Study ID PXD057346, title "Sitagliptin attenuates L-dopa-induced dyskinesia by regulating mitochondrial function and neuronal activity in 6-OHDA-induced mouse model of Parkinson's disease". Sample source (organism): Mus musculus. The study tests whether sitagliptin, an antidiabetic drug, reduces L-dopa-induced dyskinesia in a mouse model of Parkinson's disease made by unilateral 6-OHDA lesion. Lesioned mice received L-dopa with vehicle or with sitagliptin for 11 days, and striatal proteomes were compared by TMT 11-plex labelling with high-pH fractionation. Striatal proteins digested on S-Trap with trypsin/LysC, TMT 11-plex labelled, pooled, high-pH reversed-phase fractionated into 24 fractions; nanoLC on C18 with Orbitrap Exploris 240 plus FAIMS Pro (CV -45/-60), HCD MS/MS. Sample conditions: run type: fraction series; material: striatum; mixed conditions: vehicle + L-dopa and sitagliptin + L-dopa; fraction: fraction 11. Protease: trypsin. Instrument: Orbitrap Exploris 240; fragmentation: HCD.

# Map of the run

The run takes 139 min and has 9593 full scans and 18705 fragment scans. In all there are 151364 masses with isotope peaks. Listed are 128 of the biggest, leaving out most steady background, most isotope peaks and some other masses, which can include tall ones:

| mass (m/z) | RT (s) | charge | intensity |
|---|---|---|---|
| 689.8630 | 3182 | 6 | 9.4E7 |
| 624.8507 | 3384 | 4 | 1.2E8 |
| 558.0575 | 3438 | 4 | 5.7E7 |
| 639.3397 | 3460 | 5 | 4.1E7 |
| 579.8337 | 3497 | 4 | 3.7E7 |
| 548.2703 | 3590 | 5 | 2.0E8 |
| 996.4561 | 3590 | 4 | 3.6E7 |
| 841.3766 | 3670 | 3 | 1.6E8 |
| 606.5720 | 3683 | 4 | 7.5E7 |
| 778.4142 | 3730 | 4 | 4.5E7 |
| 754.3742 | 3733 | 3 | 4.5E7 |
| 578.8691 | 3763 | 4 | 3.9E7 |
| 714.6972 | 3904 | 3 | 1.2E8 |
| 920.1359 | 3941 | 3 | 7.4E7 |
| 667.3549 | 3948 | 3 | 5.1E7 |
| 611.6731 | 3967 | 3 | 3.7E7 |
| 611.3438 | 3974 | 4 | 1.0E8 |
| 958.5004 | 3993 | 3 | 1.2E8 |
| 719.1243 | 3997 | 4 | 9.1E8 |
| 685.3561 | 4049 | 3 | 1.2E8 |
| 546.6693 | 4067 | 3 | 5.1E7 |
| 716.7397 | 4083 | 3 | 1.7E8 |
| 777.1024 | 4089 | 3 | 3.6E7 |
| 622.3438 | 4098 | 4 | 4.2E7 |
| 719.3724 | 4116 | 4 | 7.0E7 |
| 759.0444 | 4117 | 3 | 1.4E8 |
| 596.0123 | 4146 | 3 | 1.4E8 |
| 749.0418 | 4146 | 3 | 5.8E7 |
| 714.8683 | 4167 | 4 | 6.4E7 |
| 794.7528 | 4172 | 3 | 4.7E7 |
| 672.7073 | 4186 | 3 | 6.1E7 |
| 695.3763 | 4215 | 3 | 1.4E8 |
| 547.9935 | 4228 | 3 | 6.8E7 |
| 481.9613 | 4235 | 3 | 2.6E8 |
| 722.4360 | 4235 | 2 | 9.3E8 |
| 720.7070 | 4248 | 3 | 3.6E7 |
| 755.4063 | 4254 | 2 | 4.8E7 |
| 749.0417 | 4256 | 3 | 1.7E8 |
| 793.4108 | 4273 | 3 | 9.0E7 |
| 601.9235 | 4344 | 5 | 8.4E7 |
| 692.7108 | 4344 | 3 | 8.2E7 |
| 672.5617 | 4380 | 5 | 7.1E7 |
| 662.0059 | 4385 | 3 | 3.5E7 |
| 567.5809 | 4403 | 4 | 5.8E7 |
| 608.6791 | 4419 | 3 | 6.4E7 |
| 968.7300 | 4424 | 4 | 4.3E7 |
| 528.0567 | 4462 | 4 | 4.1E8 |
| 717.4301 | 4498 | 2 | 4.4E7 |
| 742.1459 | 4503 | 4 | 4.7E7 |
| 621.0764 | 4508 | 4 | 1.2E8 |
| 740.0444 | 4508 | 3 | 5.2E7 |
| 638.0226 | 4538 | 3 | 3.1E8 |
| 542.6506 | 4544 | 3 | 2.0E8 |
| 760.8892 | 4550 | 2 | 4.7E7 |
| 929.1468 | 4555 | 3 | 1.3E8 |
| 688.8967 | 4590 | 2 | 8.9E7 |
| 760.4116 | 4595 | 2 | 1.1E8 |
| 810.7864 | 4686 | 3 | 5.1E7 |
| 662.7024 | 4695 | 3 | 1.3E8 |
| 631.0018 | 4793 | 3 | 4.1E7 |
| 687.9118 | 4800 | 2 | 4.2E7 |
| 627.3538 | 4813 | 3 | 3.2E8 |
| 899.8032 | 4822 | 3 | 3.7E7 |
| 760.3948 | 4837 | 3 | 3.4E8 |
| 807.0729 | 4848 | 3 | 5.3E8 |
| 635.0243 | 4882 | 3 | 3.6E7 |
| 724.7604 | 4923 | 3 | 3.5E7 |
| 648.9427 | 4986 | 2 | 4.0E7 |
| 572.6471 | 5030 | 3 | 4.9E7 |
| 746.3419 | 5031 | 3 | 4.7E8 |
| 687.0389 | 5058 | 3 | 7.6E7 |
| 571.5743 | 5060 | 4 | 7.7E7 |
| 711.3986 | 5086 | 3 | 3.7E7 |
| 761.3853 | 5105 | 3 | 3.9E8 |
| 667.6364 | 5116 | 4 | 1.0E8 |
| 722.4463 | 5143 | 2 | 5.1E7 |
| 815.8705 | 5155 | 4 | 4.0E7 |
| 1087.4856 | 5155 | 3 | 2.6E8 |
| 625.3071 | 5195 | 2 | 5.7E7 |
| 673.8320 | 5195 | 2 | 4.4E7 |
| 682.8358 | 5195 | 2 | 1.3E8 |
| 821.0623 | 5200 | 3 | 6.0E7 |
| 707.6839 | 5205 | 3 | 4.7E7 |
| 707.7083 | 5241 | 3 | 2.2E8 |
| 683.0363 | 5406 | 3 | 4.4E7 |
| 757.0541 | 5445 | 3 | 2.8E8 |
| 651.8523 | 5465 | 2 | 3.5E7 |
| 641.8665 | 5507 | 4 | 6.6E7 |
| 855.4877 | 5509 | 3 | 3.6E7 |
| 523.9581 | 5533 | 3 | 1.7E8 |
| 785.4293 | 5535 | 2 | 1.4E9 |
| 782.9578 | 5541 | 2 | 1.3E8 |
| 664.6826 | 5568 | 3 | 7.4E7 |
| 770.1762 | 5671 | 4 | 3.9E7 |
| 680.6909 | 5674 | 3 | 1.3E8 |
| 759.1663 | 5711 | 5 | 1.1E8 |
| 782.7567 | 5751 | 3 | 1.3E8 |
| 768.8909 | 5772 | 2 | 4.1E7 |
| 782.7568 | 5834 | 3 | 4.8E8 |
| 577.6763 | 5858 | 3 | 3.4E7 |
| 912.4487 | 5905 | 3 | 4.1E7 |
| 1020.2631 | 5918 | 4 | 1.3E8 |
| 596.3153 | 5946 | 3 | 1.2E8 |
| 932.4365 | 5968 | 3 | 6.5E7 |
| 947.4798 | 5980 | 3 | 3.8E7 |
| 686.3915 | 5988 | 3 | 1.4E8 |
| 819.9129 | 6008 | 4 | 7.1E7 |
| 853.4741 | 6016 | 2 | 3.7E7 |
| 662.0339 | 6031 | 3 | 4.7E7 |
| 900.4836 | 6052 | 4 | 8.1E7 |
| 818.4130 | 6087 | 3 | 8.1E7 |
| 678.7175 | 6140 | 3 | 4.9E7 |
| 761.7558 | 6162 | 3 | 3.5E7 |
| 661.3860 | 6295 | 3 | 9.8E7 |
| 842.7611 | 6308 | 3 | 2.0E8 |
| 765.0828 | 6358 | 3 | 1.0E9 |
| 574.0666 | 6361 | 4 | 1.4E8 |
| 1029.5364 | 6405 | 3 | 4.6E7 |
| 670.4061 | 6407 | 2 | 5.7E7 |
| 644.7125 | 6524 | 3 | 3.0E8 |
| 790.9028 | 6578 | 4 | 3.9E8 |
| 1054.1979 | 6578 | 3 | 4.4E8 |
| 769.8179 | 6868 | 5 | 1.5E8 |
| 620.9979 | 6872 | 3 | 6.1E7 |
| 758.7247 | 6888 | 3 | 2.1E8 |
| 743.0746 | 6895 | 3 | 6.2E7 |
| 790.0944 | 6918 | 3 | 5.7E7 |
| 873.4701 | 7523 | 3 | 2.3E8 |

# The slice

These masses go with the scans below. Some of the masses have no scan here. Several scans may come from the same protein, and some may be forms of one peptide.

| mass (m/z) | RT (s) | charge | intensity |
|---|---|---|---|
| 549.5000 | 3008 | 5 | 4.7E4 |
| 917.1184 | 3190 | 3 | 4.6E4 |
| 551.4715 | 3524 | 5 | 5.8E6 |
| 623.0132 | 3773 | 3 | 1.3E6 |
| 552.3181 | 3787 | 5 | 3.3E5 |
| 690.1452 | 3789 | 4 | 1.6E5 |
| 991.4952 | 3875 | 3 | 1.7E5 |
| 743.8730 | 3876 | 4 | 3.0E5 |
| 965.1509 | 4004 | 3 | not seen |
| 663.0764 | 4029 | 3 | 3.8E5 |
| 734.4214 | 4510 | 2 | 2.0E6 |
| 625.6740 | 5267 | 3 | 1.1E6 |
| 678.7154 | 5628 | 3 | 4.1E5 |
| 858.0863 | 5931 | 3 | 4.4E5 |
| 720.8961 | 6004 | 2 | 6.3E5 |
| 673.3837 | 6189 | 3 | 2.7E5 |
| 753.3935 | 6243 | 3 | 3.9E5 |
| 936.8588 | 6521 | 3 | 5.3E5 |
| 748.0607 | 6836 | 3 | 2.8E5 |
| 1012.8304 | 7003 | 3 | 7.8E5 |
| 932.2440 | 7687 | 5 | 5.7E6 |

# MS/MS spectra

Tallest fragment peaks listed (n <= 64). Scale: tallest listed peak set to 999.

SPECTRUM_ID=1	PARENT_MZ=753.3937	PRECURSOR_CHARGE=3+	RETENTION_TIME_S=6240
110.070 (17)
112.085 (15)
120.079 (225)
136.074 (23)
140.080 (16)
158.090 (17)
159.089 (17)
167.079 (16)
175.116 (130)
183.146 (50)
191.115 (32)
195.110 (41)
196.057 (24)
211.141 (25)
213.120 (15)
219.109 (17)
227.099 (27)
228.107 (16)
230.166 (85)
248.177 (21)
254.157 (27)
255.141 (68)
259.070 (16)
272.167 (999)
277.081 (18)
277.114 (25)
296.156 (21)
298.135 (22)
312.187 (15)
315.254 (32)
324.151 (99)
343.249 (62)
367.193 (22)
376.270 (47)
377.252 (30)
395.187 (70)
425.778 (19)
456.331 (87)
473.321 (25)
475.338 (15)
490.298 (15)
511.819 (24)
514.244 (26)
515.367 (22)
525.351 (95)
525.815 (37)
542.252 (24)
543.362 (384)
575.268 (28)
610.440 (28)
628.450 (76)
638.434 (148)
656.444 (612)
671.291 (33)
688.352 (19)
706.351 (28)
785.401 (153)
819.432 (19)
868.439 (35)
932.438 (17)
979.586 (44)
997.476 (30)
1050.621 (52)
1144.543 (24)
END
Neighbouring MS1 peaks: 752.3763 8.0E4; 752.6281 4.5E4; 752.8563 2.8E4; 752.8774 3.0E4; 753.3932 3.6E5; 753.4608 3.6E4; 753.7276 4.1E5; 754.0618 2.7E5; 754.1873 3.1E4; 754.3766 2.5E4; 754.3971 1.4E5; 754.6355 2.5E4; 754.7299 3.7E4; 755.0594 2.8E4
Putative peptide: [+229.1629]-LLSLPPEAFEM[+15.9949]PLTSDPR
Probability correct: 99%
Fragment matches: 112.085 [immonium R-17], 120.079 [immonium F], 158.090 [y1-17], 175.116 [y1], 183.146 [internal-LP-28], 191.115 [internal-AF-28], 195.110 [internal-PP], 211.141 [internal-LP], 219.109 [internal-AF], 227.099 [internal-PE], 230.166 [tag ion], 254.157 [y2-18], 255.141 [y2-17], 259.070 [internal-EM[+15.9949]-18], 272.167 [y2], 277.081 [internal-EM[+15.9949]], 277.114 [internal-FE], 298.135 [internal-PEA], 312.187 [internal-PLT], 315.254 [a1], 324.151 [internal-PPE], 343.249 [b1], 395.187 [internal-PPEA], 456.331 [b2], 514.244 [internal-PLTSD], 515.367 [a3], 525.351 [b3-18], 542.252 [internal-PPEAF], 543.362 [b3], 575.268 [y5], 628.450 [a4], 638.434 [b4-18], 656.444 [b4], 671.291 [internal-PPEAFE], 688.352 [y6], 785.401 [y7], 868.439 [y8-64], 932.438 [y8], 979.586 [b7], 997.476 [y9-64], 1050.621 [b8], 1144.543 [y10-64]

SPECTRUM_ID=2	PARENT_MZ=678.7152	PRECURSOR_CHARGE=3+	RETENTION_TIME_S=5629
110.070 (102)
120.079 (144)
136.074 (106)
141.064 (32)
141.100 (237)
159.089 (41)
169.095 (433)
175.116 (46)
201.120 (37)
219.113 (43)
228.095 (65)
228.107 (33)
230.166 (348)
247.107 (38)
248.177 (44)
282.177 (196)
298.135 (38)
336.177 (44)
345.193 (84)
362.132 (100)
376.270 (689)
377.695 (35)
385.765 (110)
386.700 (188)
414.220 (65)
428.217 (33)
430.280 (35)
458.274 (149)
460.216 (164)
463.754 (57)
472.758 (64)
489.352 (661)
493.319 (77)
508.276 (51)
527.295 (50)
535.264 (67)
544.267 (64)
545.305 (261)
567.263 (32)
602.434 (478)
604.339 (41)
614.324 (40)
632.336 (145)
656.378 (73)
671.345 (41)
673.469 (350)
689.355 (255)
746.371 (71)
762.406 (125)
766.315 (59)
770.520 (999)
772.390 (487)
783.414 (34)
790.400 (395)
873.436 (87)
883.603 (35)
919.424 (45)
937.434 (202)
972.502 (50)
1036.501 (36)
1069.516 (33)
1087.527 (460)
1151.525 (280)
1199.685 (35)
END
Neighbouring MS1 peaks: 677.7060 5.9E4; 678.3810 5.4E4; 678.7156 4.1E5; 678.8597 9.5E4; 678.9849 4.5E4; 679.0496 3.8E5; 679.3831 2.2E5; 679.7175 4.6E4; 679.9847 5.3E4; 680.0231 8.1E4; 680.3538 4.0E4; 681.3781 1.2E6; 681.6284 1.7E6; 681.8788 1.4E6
Putative peptide: [+229.1629]-DLSSGTM[+15.9949]VDIPALIK[+229.1629]
Probability correct: 99%
Fragment matches: 141.100 [internal-PA-28], 169.095 [internal-PA], 201.120 [internal-LS], 219.113 [internal-M[+15.9949]V-28], 230.166 [tag ion], 247.107 [internal-M[+15.9949]V], 282.177 [internal-IPA], 345.193 [b1], 362.132 [internal-M[+15.9949]VD], 376.270 [y1], 385.765 [y5(2+)], 430.280 [a2], 458.274 [b2], 489.352 [y2], 527.295 [b3-18], 545.305 [b3], 602.434 [y3], 604.339 [a4], 614.324 [b4-18], 632.336 [b4], 671.345 [b5-18], 673.469 [y4], 689.355 [b5], 762.406 [a6], 770.520 [y5], 772.390 [b6-18], 790.400 [b6], 873.436 [b7-64], 883.603 [y6], 919.424 [b7-18], 937.434 [b7], 972.502 [b8-64], 1036.501 [b8], 1087.527 [b9-64], 1151.525 [b9]

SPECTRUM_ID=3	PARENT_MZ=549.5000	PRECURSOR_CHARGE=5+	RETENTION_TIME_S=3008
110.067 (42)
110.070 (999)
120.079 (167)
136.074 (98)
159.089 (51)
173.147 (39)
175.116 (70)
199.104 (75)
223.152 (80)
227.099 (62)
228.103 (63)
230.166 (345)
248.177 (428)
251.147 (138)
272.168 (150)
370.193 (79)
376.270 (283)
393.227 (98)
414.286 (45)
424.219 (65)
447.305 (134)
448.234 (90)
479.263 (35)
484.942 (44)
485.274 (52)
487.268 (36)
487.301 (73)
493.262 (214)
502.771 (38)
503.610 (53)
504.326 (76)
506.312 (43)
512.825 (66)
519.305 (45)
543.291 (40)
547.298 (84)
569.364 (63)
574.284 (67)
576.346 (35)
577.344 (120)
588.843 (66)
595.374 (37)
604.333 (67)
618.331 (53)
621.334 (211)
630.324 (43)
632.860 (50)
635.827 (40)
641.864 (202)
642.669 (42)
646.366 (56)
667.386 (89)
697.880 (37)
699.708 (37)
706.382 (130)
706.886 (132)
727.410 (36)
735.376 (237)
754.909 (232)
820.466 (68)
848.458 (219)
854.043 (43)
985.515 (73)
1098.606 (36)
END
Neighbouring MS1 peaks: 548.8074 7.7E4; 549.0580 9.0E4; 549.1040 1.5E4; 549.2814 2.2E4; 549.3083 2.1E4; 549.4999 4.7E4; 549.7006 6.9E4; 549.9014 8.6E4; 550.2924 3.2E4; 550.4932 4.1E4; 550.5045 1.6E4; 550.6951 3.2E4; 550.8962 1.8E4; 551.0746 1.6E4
Putative peptide: [+229.1629]-YLDNIHLHPEEEK[+229.1629]YQK[+229.1629]
Probability correct: 99%
Fragment matches: 110.070 [immonium H], 136.074 [immonium Y], 199.104 [internal-PE-28], 223.152 [internal-IH-28], 227.099 [internal-PE], 230.166 [tag ion], 251.147 [internal-IH], 376.270 [y1], 393.227 [b1], 487.301 [y2-17], 493.262 [b6(2+)], 503.610 [y8(3+)], 504.326 [y2], 506.312 [b2], 512.825 [y4(2+)], 577.344 [y5(2+)], 618.331 [b8(2+)], 621.334 [b3], 632.860 [y6-18(2+)], 641.864 [y6(2+)], 667.386 [y3], 706.382 [y7(2+)], 706.886 [y7(2+) isotope], 735.376 [b4], 754.909 [y8(2+)], 820.466 [a5], 848.458 [b5], 985.515 [b6], 1098.606 [b7]

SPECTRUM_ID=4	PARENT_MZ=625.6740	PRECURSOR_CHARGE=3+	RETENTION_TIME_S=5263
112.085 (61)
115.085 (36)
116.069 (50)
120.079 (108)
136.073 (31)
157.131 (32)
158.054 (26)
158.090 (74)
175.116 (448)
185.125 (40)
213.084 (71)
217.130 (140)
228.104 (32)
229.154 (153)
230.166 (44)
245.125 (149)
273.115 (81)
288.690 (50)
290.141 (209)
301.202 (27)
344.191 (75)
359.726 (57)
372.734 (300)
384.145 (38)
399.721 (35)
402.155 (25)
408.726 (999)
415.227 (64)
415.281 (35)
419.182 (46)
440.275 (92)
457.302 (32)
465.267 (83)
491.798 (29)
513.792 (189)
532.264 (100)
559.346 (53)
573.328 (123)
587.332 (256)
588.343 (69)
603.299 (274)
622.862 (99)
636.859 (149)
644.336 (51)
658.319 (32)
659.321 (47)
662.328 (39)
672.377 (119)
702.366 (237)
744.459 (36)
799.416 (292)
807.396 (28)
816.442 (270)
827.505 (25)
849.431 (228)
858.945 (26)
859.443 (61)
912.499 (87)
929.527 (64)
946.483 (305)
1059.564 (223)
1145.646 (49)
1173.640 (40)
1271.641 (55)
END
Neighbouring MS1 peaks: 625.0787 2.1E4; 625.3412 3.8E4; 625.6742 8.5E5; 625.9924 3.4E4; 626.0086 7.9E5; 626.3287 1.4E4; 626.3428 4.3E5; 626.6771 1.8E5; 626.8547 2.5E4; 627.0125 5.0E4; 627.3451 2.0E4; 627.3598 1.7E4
Putative peptide: [+229.1629]-ARFPDLPFVALEDR
Probability correct: 99%
Fragment matches: 112.085 [immonium R-17], 120.079 [immonium F], 157.131 [internal-AL-28], 158.090 [y1-17], 175.116 [y1], 185.125 [internal-AL], 213.084 [internal-PD], 217.130 [internal-FP-28], 229.154 [b2(2+)], 230.166 [tag ion], 245.125 [internal-FP], 273.115 [y2-17], 290.141 [y2], 301.202 [b1], 344.191 [internal-PFV], 399.721 [b5-18(2+)], 402.155 [y3-17], 408.726 [b5(2+)], 415.227 [internal-PFVA], 419.182 [y3], 440.275 [b2-17], 457.302 [b2], 465.267 [b6(2+)], 513.792 [b7(2+)], 532.264 [y4], 603.299 [y5], 636.859 [b9(2+)], 672.377 [b10(2+)], 702.366 [y6], 799.416 [b5-17], 816.442 [b5], 849.431 [y7], 912.499 [b6-17], 929.527 [b6], 946.483 [y8], 1059.564 [y9], 1145.646 [a8], 1173.640 [b8], 1271.641 [y11]

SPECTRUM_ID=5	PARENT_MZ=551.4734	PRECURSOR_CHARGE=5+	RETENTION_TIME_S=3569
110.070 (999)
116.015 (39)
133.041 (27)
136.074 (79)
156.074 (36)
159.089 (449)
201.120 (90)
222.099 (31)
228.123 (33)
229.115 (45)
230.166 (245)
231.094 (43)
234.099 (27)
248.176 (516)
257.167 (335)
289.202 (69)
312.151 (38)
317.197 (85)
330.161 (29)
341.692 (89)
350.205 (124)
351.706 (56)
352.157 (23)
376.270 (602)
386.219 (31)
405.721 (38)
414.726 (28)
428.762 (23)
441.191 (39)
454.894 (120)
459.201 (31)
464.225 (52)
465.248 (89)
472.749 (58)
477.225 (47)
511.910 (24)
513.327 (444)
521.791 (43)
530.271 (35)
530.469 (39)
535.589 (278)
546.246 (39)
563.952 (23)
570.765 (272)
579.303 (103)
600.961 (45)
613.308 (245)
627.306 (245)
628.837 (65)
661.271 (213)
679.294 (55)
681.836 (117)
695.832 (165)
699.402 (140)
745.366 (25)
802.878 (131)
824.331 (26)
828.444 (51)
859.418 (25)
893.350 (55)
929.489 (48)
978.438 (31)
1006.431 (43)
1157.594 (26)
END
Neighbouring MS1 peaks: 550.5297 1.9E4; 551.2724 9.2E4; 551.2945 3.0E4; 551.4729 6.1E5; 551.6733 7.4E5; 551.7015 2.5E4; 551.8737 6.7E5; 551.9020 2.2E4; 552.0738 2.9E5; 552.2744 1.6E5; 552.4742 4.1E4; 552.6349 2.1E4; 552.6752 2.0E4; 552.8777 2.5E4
Putative peptide: unidentified

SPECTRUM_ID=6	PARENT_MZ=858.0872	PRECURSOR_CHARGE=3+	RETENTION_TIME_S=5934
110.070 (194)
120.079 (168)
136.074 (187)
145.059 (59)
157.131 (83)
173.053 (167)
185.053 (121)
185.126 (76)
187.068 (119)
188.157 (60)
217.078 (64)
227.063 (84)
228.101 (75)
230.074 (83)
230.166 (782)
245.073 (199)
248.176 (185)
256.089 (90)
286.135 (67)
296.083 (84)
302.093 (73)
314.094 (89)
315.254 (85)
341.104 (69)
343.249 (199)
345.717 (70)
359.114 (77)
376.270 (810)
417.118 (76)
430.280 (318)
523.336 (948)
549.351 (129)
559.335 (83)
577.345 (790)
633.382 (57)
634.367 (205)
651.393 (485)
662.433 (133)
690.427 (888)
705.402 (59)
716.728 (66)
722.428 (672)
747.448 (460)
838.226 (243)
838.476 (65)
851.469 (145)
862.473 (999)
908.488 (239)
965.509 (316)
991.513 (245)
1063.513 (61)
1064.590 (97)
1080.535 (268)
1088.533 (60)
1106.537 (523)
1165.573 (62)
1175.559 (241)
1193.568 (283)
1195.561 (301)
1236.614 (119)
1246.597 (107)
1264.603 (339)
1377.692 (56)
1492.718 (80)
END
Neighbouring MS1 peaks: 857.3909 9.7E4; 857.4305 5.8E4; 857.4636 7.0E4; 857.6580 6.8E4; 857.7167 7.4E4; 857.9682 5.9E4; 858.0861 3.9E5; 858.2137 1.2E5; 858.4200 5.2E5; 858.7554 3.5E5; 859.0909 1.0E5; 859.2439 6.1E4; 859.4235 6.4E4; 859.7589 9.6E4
Putative peptide: [+229.1629]-ISFLGDEDSALDN[+0.9840]GGEAQFK[+229.1629]
Probability correct: 90%
Fragment matches: 120.079 [immonium F], 145.059 [internal-GD-28], 157.131 [internal-AL-28], 173.053 [internal-GD], 185.126 [internal-AL], 187.068 [internal-GE], 217.078 [internal-DE-28], 227.063 [internal-DE-18], 230.074 [internal-N[+0.9840]GG], 230.166 [tag ion], 245.073 [internal-DE], 286.135 [internal-LGD], 302.093 [internal-GDE], 315.254 [a1], 343.249 [b1], 359.114 [internal-N[+0.9840]GGE], 376.270 [y1], 417.118 [internal-GDED], 430.280 [b2], 523.336 [y2], 549.351 [a3], 559.335 [b3-18], 577.345 [b3], 633.382 [y3-18], 634.367 [y3-17], 651.393 [y3], 662.433 [a4], 690.427 [b4], 705.402 [y4-17], 722.428 [y4], 747.448 [b5], 851.469 [y5], 862.473 [b6], 908.488 [y6], 965.509 [y7], 991.513 [b7], 1063.513 [y8-17], 1080.535 [y8], 1088.533 [b8-18], 1106.537 [b8], 1165.573 [a9], 1175.559 [b9-18], 1193.568 [b9], 1195.561 [y9], 1236.614 [a10], 1246.597 [b10-18], 1264.603 [b10], 1377.692 [b11], 1492.718 [b12]

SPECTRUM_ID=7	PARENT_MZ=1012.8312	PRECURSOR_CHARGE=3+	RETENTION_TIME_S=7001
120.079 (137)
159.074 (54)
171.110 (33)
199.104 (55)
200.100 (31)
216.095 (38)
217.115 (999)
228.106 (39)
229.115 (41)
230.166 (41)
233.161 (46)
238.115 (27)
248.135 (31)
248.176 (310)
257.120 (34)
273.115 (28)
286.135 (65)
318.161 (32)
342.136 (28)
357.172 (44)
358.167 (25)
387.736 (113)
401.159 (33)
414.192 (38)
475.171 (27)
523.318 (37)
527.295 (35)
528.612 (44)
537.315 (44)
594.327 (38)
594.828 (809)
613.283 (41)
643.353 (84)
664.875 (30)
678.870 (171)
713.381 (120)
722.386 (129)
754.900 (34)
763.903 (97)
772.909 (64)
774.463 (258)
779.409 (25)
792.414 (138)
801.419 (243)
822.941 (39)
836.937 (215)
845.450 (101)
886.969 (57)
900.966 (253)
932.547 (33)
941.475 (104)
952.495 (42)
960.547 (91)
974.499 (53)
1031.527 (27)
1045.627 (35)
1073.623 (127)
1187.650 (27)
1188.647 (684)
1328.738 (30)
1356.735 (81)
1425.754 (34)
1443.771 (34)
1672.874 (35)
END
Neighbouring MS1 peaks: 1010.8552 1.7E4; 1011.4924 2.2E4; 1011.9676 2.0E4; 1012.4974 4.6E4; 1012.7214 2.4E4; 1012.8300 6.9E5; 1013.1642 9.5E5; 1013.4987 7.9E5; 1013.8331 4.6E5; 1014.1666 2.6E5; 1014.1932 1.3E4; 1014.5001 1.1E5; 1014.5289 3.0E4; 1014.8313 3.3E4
Putative peptide: none found

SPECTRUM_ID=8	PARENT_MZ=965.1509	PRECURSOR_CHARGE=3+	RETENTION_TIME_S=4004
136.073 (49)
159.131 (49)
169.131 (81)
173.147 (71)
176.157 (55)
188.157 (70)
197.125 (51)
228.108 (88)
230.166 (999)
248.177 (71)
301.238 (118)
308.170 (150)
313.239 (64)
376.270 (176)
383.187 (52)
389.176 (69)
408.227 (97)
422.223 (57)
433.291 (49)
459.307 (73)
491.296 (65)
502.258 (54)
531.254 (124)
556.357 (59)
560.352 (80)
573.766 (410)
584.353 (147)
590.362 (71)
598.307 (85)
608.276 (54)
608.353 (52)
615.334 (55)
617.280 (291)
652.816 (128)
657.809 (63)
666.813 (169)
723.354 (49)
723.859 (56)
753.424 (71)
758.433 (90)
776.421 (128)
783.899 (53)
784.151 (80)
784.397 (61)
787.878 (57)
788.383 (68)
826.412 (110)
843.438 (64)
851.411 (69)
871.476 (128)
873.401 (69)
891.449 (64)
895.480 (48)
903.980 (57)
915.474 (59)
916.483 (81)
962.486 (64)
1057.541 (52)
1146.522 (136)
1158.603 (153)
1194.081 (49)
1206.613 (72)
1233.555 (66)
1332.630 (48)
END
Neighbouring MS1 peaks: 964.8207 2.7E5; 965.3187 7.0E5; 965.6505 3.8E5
Putative peptide: [+229.1629]-EGDNVENNK[+229.1629]ENLYYYVDK[+229.1629]
Probability correct: 90%
Fragment matches: 136.073 [immonium Y], 230.166 [tag ion], 376.270 [y1], 491.296 [y2], 531.254 [b3], 590.362 [y3], 753.424 [y4], 851.411 [b11(2+)], 873.401 [b6], 916.483 [y5]

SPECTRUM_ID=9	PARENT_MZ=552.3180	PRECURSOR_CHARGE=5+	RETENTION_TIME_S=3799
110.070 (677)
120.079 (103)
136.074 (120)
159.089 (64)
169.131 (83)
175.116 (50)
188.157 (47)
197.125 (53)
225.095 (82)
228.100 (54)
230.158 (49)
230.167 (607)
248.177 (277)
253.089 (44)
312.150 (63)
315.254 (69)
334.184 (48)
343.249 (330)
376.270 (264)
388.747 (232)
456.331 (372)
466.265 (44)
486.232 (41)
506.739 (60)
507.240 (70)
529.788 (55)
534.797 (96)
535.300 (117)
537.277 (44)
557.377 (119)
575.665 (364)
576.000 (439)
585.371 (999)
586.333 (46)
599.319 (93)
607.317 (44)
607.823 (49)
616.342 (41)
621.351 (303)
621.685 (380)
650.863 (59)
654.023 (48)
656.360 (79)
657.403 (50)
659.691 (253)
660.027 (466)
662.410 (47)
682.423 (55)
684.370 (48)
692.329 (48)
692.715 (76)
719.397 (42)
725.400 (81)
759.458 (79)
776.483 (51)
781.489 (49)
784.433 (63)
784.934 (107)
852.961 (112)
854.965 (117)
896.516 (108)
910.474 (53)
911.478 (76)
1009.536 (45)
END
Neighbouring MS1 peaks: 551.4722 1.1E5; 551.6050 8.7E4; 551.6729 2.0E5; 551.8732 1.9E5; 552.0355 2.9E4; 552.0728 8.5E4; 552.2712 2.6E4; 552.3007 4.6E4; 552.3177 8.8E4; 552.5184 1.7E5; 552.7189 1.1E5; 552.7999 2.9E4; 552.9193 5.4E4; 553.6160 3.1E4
Putative peptide: [+229.1629]-LLEPVDHGK[+229.1629]IEYEPFRK[+229.1629]
Probability correct: 99%
Fragment matches: 110.070 [immonium H], 120.079 [immonium F], 136.074 [immonium Y], 169.131 [internal-PV-28], 197.125 [internal-PV], 225.095 [internal-DH-28], 230.167 [tag ion], 253.089 [internal-DH], 312.150 [internal-PVD], 315.254 [a1], 343.249 [b1], 376.270 [y1], 388.747 [y4(2+)], 456.331 [b2], 534.797 [y6(2+)], 535.300 [y6(2+) isotope], 557.377 [a3], 575.665 [y10(3+)], 576.000 [y10(3+) isotope], 585.371 [b3], 599.319 [y7(2+)], 621.351 [y11(3+)], 621.685 [y11(3+) isotope], 657.403 [internal-GK[+229.1629]IE], 659.691 [y12(3+)], 660.027 [y12(3+) isotope], 662.410 [y3-17], 682.423 [b4], 692.715 [y13(3+)], 759.458 [y4-17], 776.483 [y4], 781.489 [b5], 896.516 [b6]

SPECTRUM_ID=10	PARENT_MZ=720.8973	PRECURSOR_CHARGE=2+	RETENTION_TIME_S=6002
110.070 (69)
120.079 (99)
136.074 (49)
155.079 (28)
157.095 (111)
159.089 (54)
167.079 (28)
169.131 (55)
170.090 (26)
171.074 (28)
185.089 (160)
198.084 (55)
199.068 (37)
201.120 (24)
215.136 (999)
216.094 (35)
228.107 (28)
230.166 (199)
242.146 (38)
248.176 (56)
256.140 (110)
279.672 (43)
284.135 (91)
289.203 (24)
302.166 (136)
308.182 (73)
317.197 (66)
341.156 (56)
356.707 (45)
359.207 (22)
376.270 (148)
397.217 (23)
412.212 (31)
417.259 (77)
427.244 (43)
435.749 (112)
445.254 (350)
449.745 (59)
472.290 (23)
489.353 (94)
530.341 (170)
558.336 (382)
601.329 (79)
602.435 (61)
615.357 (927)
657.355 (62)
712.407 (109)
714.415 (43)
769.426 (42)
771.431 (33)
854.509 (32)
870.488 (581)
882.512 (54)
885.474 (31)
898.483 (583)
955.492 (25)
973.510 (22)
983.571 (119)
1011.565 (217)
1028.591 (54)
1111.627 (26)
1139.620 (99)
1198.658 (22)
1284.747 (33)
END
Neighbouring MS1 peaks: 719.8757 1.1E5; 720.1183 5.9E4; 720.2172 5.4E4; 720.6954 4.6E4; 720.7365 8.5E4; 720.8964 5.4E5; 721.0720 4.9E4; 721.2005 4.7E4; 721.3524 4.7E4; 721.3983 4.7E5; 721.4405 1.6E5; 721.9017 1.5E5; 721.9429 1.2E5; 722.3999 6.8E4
Putative peptide: [+229.1629]-SQLGPWLQSPV
Probability correct: 99%
Fragment matches: 155.079 [internal-GP], 157.095 [internal-SP-28], 159.089 [immonium W], 167.079 [internal-SP-18], 185.089 [internal-SP], 198.084 [internal-QS-18], 215.136 [y2], 216.094 [internal-QS], 230.166 [tag ion], 242.146 [internal-QL], 256.140 [internal-PW-28], 284.135 [internal-PW], 289.203 [a1], 302.166 [y3], 317.197 [b1], 341.156 [internal-GPW], 397.217 [internal-PWL], 412.212 [y4-18], 417.259 [a2], 427.244 [b2-18], 445.254 [b2], 530.341 [a3], 558.336 [b3], 615.357 [b4], 712.407 [b5], 870.488 [a6], 898.483 [b6], 983.571 [a7], 1011.565 [b7], 1111.627 [a8], 1139.620 [b8]

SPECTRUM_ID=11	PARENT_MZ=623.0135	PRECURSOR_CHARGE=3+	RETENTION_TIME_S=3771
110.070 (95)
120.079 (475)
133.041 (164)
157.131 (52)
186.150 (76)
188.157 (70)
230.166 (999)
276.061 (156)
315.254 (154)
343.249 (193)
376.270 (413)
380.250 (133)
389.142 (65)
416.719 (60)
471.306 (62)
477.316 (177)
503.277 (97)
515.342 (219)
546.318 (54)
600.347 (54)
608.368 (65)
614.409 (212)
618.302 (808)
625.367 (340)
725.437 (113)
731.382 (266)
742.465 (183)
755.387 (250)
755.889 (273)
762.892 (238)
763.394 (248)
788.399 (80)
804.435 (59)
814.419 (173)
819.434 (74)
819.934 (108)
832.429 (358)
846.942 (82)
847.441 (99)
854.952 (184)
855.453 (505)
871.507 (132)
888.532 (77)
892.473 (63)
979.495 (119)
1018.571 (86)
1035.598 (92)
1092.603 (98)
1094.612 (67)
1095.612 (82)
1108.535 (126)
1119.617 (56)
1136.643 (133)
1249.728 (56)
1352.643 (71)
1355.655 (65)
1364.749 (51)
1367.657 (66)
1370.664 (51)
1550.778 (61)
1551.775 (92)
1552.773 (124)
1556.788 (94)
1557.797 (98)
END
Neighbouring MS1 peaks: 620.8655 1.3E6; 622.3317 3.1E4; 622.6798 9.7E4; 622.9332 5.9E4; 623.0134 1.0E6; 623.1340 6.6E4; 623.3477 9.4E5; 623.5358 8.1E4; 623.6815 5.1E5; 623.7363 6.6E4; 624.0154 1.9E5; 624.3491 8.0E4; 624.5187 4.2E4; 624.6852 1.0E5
Putative peptide: [+229.1629]-LC[+57.0215]DLTFEQVRK[+229.1629]
Probability correct: 99%
Fragment matches: 120.079 [immonium F], 133.041 [immonium C(cam)], 230.166 [tag ion], 276.061 [internal-C[+57.0215]D], 315.254 [a1], 343.249 [b1], 376.270 [y1], 380.250 [y4(2+)], 389.142 [internal-C[+57.0215]DL], 503.277 [b2], 515.342 [y2-17], 614.409 [y3-17], 618.302 [b3], 625.367 [y8(2+)], 731.382 [b4], 742.465 [y4-17], 762.892 [y10(2+)], 763.394 [y10(2+) isotope], 804.435 [a5], 814.419 [b5-18], 832.429 [b5], 871.507 [y5-17], 888.532 [y5], 979.495 [b6], 1018.571 [y6-17], 1035.598 [y6], 1108.535 [b7], 1119.617 [y7-17], 1136.643 [y7], 1249.728 [y8], 1364.749 [y9]

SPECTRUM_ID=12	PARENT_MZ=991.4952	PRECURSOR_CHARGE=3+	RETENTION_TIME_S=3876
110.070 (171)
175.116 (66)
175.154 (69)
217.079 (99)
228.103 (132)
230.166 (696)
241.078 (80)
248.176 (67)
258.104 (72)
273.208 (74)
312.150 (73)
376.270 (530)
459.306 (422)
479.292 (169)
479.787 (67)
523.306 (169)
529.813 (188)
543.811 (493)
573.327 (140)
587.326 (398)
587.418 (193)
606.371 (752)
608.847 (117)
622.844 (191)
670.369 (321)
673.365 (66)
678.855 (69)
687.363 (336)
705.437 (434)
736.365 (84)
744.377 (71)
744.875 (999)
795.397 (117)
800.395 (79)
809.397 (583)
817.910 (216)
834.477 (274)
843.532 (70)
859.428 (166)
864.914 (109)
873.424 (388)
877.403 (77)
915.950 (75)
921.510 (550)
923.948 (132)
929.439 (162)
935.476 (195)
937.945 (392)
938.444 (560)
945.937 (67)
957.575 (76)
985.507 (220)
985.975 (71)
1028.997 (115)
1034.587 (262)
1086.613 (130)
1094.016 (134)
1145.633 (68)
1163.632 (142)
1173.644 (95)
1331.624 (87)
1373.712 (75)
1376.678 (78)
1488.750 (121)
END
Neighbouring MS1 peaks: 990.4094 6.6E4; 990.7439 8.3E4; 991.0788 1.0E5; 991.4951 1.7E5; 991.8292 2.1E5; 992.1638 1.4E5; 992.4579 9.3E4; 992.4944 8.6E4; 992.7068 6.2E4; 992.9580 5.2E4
Putative peptide: [+229.1629]-K[+229.1629]QQNESAEDEQELSEVFM[+15.9949]K[+229.1629]
Probability correct: 99%
Fragment matches: 217.079 [internal-ES], 230.166 [tag ion], 258.104 [internal-EQ], 376.270 [y1], 459.306 [y2-64], 479.292 [b4(2+)], 523.306 [y2], 543.811 [b5(2+)], 587.326 [b6(2+)], 587.418 [b1], 606.371 [y3-64], 622.844 [b7(2+)], 670.369 [y3], 678.855 [b8-17(2+)], 687.363 [b8(2+)], 705.437 [y4-64], 736.365 [b9-17(2+)], 744.875 [b9(2+)], 809.397 [b10(2+)], 834.477 [y5-64], 843.532 [b3], 873.424 [b11(2+)], 921.510 [y6-64], 929.439 [b12-17(2+)], 937.945 [b12(2+)], 938.444 [b12(2+) isotope], 957.575 [b4], 985.507 [y6], 985.975 [b13-17(2+)], 1028.997 [b14-18(2+)], 1034.587 [y7-64], 1086.613 [b5], 1094.016 [b15-17(2+)], 1163.632 [y8-64], 1173.644 [b6], 1373.712 [b8], 1488.750 [b9]

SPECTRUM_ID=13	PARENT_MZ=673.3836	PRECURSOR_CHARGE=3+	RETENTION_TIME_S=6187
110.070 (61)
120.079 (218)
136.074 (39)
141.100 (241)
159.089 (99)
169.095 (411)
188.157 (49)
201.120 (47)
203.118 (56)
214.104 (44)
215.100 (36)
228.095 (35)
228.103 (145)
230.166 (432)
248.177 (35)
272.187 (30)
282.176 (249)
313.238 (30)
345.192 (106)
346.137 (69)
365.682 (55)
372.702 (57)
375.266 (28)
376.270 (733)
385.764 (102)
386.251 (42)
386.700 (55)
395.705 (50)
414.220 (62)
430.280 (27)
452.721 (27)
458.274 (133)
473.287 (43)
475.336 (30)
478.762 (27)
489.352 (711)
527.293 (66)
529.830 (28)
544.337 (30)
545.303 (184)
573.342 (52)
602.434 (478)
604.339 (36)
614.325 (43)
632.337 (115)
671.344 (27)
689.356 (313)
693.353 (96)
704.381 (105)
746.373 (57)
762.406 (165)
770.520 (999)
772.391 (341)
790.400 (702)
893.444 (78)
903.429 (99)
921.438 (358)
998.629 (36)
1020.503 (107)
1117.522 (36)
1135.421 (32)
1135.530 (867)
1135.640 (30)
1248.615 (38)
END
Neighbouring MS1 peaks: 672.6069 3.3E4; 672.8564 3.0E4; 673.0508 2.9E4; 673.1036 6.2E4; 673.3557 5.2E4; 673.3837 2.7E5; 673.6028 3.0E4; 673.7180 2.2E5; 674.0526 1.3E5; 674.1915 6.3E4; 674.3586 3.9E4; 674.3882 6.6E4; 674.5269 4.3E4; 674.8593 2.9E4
Compared with scan 2, this peptide measures about 15.99 Da lighter. The peaks in common include scan 2's b4, b5, b6, y1, y2, y3, y5 and y5(2+). Moved by the same mass: scan 2's b7 to 921.438, b8 to 1020.503, b9 to 1135.530.
Putative peptide: [+229.1629]-DLSSGTMVDIPALIK[+229.1629]
Probability correct: 99%
Fragment matches: 141.100 [internal-PA-28], 169.095 [internal-PA], 201.120 [internal-LS], 215.100 [internal-VD], 230.166 [tag ion], 282.176 [internal-IPA], 345.192 [b1], 346.137 [internal-MVD], 376.270 [y1], 385.764 [y5(2+)], 430.280 [a2], 458.274 [b2], 489.352 [y2], 527.293 [b3-18], 545.303 [b3], 602.434 [y3], 604.339 [a4], 614.325 [b4-18], 632.337 [b4], 671.344 [b5-18], 689.356 [b5], 762.406 [a6], 770.520 [y5], 772.391 [b6-18], 790.400 [b6], 893.444 [a7], 903.429 [b7-18], 921.438 [b7], 998.629 [y7], 1020.503 [b8], 1117.522 [b9-18], 1135.530 [b9], 1248.615 [b10]

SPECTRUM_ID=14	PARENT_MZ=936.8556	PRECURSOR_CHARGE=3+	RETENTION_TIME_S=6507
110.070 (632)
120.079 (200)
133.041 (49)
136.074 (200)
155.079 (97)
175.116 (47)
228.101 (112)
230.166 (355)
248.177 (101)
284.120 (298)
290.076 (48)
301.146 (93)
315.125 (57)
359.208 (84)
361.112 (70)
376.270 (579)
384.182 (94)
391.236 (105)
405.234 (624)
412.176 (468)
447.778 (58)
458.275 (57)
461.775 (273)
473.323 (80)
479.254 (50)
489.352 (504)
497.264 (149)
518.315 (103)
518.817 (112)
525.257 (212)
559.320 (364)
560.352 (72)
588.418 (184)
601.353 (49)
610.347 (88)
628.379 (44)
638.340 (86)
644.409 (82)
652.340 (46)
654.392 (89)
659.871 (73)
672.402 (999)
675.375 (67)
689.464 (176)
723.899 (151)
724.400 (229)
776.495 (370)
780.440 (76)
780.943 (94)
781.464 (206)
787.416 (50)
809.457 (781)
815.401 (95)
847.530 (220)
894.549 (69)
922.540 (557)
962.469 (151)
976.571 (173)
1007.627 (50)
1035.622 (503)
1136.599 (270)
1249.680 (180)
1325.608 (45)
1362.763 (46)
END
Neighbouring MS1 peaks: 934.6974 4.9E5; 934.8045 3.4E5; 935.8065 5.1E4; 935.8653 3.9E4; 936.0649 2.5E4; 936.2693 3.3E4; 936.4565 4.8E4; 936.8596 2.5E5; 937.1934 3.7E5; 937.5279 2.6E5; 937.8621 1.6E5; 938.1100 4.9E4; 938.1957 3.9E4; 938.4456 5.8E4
Putative peptide: [+229.1629]-EVTLHLLPGEQLLC[+57.0215]EASTVLK[+229.1629]
Probability correct: 99%
Fragment matches: 110.070 [immonium H], 133.041 [immonium C(cam)], 155.079 [internal-PG], 230.166 [tag ion], 284.120 [internal-PGE], 290.076 [internal-C[+57.0215]E], 315.125 [internal-GEQ], 359.208 [b1], 361.112 [internal-C[+57.0215]EA], 376.270 [y1], 405.234 [b5(2+)], 412.176 [internal-PGEQ], 458.275 [b2], 461.775 [b6(2+)], 489.352 [y2], 518.315 [b7(2+)], 518.817 [b7(2+) isotope], 525.257 [internal-PGEQL], 559.320 [b3], 588.418 [y3], 638.340 [internal-PGEQLL], 644.409 [a4], 654.392 [b4-18], 659.871 [b10(2+)], 672.402 [b4], 689.464 [y4], 723.899 [b11(2+)], 724.400 [b11(2+) isotope], 776.495 [y5], 780.440 [b12(2+)], 780.943 [b12(2+) isotope], 781.464 [a5], 809.457 [b5], 847.530 [y6], 894.549 [a6], 922.540 [b6], 976.571 [y7], 1007.627 [a7], 1035.622 [b7], 1136.599 [y8], 1249.680 [y9], 1362.763 [y10]

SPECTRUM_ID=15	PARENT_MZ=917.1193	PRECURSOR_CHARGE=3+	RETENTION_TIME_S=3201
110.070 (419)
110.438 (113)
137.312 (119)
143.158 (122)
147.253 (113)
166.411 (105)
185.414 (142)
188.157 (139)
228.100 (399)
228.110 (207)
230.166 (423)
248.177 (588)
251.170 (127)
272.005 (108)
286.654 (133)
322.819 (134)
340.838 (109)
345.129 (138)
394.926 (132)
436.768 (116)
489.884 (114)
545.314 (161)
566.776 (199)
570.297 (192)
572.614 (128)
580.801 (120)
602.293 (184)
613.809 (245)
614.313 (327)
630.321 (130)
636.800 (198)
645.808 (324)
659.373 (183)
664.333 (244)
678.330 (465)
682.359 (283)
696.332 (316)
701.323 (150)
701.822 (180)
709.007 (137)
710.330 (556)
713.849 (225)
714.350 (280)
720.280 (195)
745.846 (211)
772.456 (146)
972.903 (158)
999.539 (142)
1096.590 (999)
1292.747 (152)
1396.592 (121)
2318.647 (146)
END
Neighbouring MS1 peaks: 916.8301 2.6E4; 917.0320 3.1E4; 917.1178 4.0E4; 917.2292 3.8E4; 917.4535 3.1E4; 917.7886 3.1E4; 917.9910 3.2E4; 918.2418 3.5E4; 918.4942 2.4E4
Putative peptide: [+229.1629]-ARAEAM[+15.9949]QEASEAVPSGM[+15.9949]LSVLGQR
Probability correct: 90%
Fragment matches: 230.166 [tag ion], 566.776 [b8(2+)], 580.801 [y11(2+)], 602.293 [b9(2+)], 636.800 [b10-18(2+)], 645.808 [b10(2+)], 659.373 [y6], 701.323 [b11-18(2+)], 701.822 [b11-17(2+)], 710.330 [b11(2+)], 745.846 [b12(2+)], 772.456 [y7], 999.539 [y10-64], 1096.590 [y11-64]

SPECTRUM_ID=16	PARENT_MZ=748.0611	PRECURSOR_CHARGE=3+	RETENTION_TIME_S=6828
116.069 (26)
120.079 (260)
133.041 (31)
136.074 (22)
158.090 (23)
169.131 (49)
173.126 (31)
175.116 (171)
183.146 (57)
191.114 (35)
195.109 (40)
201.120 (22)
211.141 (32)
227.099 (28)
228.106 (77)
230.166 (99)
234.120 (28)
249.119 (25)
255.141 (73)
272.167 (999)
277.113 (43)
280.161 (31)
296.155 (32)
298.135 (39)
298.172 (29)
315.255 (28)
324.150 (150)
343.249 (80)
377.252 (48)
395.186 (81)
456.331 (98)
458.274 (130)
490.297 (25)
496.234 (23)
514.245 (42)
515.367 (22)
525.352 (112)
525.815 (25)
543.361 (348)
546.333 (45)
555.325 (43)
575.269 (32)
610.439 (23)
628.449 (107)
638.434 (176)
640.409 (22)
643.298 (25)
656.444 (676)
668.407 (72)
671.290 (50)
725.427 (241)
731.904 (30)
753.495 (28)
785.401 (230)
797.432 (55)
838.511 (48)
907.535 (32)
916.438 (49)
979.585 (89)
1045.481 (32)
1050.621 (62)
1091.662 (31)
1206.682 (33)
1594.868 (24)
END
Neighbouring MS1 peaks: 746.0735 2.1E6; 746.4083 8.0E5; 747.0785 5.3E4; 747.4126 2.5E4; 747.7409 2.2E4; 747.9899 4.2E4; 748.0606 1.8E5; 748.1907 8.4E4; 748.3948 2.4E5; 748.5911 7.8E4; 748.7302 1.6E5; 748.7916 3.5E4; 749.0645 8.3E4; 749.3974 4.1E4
Compared with scan 1, this peptide measures about 16.00 Da lighter. The peaks in common include that scan's b3, b4, b7, b8, y1, y2, y5 and y7. Shifted by that mass: scan 1's y8 to 916.438.
Putative peptide: [+229.1629]-LLSLPPEAFEMPLTSDPR
Probability correct: 99%
Fragment matches: 120.079 [immonium F], 158.090 [y1-17], 173.126 [internal-LS-28], 175.116 [y1], 183.146 [internal-LP-28], 195.109 [internal-PP], 201.120 [internal-LS], 211.141 [internal-LP], 227.099 [internal-PE], 230.166 [tag ion], 249.119 [internal-FE-28], 255.141 [y2-17], 272.167 [y2], 277.113 [internal-FE], 280.161 [internal-SLP-18], 298.135 [internal-PEA], 298.172 [internal-SLP], 315.255 [a1], 324.150 [internal-PPE], 343.249 [b1], 395.186 [internal-PPEA], 456.331 [b2], 514.245 [internal-PLTSD], 515.367 [a3], 525.352 [b3-18], 543.361 [b3], 575.269 [y5], 628.449 [a4], 638.434 [b4-18], 656.444 [b4], 671.290 [internal-PPEAFE], 753.495 [b5], 785.401 [y7], 916.438 [y8], 979.585 [b7], 1045.481 [y9], 1050.621 [b8]

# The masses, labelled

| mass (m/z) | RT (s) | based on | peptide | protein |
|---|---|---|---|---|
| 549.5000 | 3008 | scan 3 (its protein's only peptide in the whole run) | [+229.1629]-YLDNIHLHPEEEK[+229.1629]YQK[+229.1629] | Ubxn6 (rests on one peptide) |
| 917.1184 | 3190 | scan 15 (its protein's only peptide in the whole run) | [+229.1629]-ARAEAM[+15.9949]QEASEAVPSGM[+15.9949]LSVLGQR | Mcat (rests on one peptide) |
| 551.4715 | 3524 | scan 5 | unknown | - |
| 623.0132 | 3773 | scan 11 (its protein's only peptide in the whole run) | [+229.1629]-LC[+57.0215]DLTFEQVRK[+229.1629] | Gde1 (rests on one peptide) |
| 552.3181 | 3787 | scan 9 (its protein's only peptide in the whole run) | [+229.1629]-LLEPVDHGK[+229.1629]IEYEPFRK[+229.1629] | Ddx46 (rests on one peptide) |
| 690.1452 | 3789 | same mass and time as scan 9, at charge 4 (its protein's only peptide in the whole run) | [+229.1629]-LLEPVDHGK[+229.1629]IEYEPFRK[+229.1629] | Ddx46 (rests on one peptide) |
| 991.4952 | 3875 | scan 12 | [+229.1629]-K[+229.1629]QQNESAEDEQELSEVFM[+15.9949]K[+229.1629] | Polr2d |
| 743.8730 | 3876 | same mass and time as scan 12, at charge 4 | [+229.1629]-K[+229.1629]QQNESAEDEQELSEVFM[+15.9949]K[+229.1629] | Polr2d |
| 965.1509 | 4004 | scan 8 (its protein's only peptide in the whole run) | [+229.1629]-EGDNVENNK[+229.1629]ENLYYYVDK[+229.1629] | Rasa2 (rests on one peptide) |
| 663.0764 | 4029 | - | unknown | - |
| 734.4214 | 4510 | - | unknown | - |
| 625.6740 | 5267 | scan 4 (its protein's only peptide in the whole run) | [+229.1629]-ARFPDLPFVALEDR | Nt5m (rests on one peptide) |
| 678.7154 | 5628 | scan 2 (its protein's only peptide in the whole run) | [+229.1629]-DLSSGTM[+15.9949]VDIPALIK[+229.1629] | Dapk1 (rests on one peptide) |
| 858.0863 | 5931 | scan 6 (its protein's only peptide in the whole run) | [+229.1629]-ISFLGDEDSALDN[+0.9840]GGEAQFK[+229.1629] | Mtmr12 (rests on one peptide) |
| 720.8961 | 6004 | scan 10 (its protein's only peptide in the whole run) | [+229.1629]-SQLGPWLQSPV | Rtkn (rests on one peptide) |
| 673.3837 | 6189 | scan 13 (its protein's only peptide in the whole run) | [+229.1629]-DLSSGTMVDIPALIK[+229.1629] | Dapk1 (rests on one peptide) |
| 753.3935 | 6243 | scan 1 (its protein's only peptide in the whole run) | [+229.1629]-LLSLPPEAFEM[+15.9949]PLTSDPR | Lipe (rests on one peptide) |
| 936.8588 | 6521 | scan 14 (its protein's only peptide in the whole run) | [+229.1629]-EVTLHLLPGEQLLC[+57.0215]EASTVLK[+229.1629] | Mtmr12 (rests on one peptide) |
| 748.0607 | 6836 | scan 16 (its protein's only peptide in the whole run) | [+229.1629]-LLSLPPEAFEMPLTSDPR | Lipe (rests on one peptide) |
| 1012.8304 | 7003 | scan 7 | unknown | - |
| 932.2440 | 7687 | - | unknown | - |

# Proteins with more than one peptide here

- Scans 6 and 14: 2 peptides of Myotubularin-related protein 12 (Mtmr12, Q80TA6). These scans cover residues 40-60 and 82-101 of its 747 residues.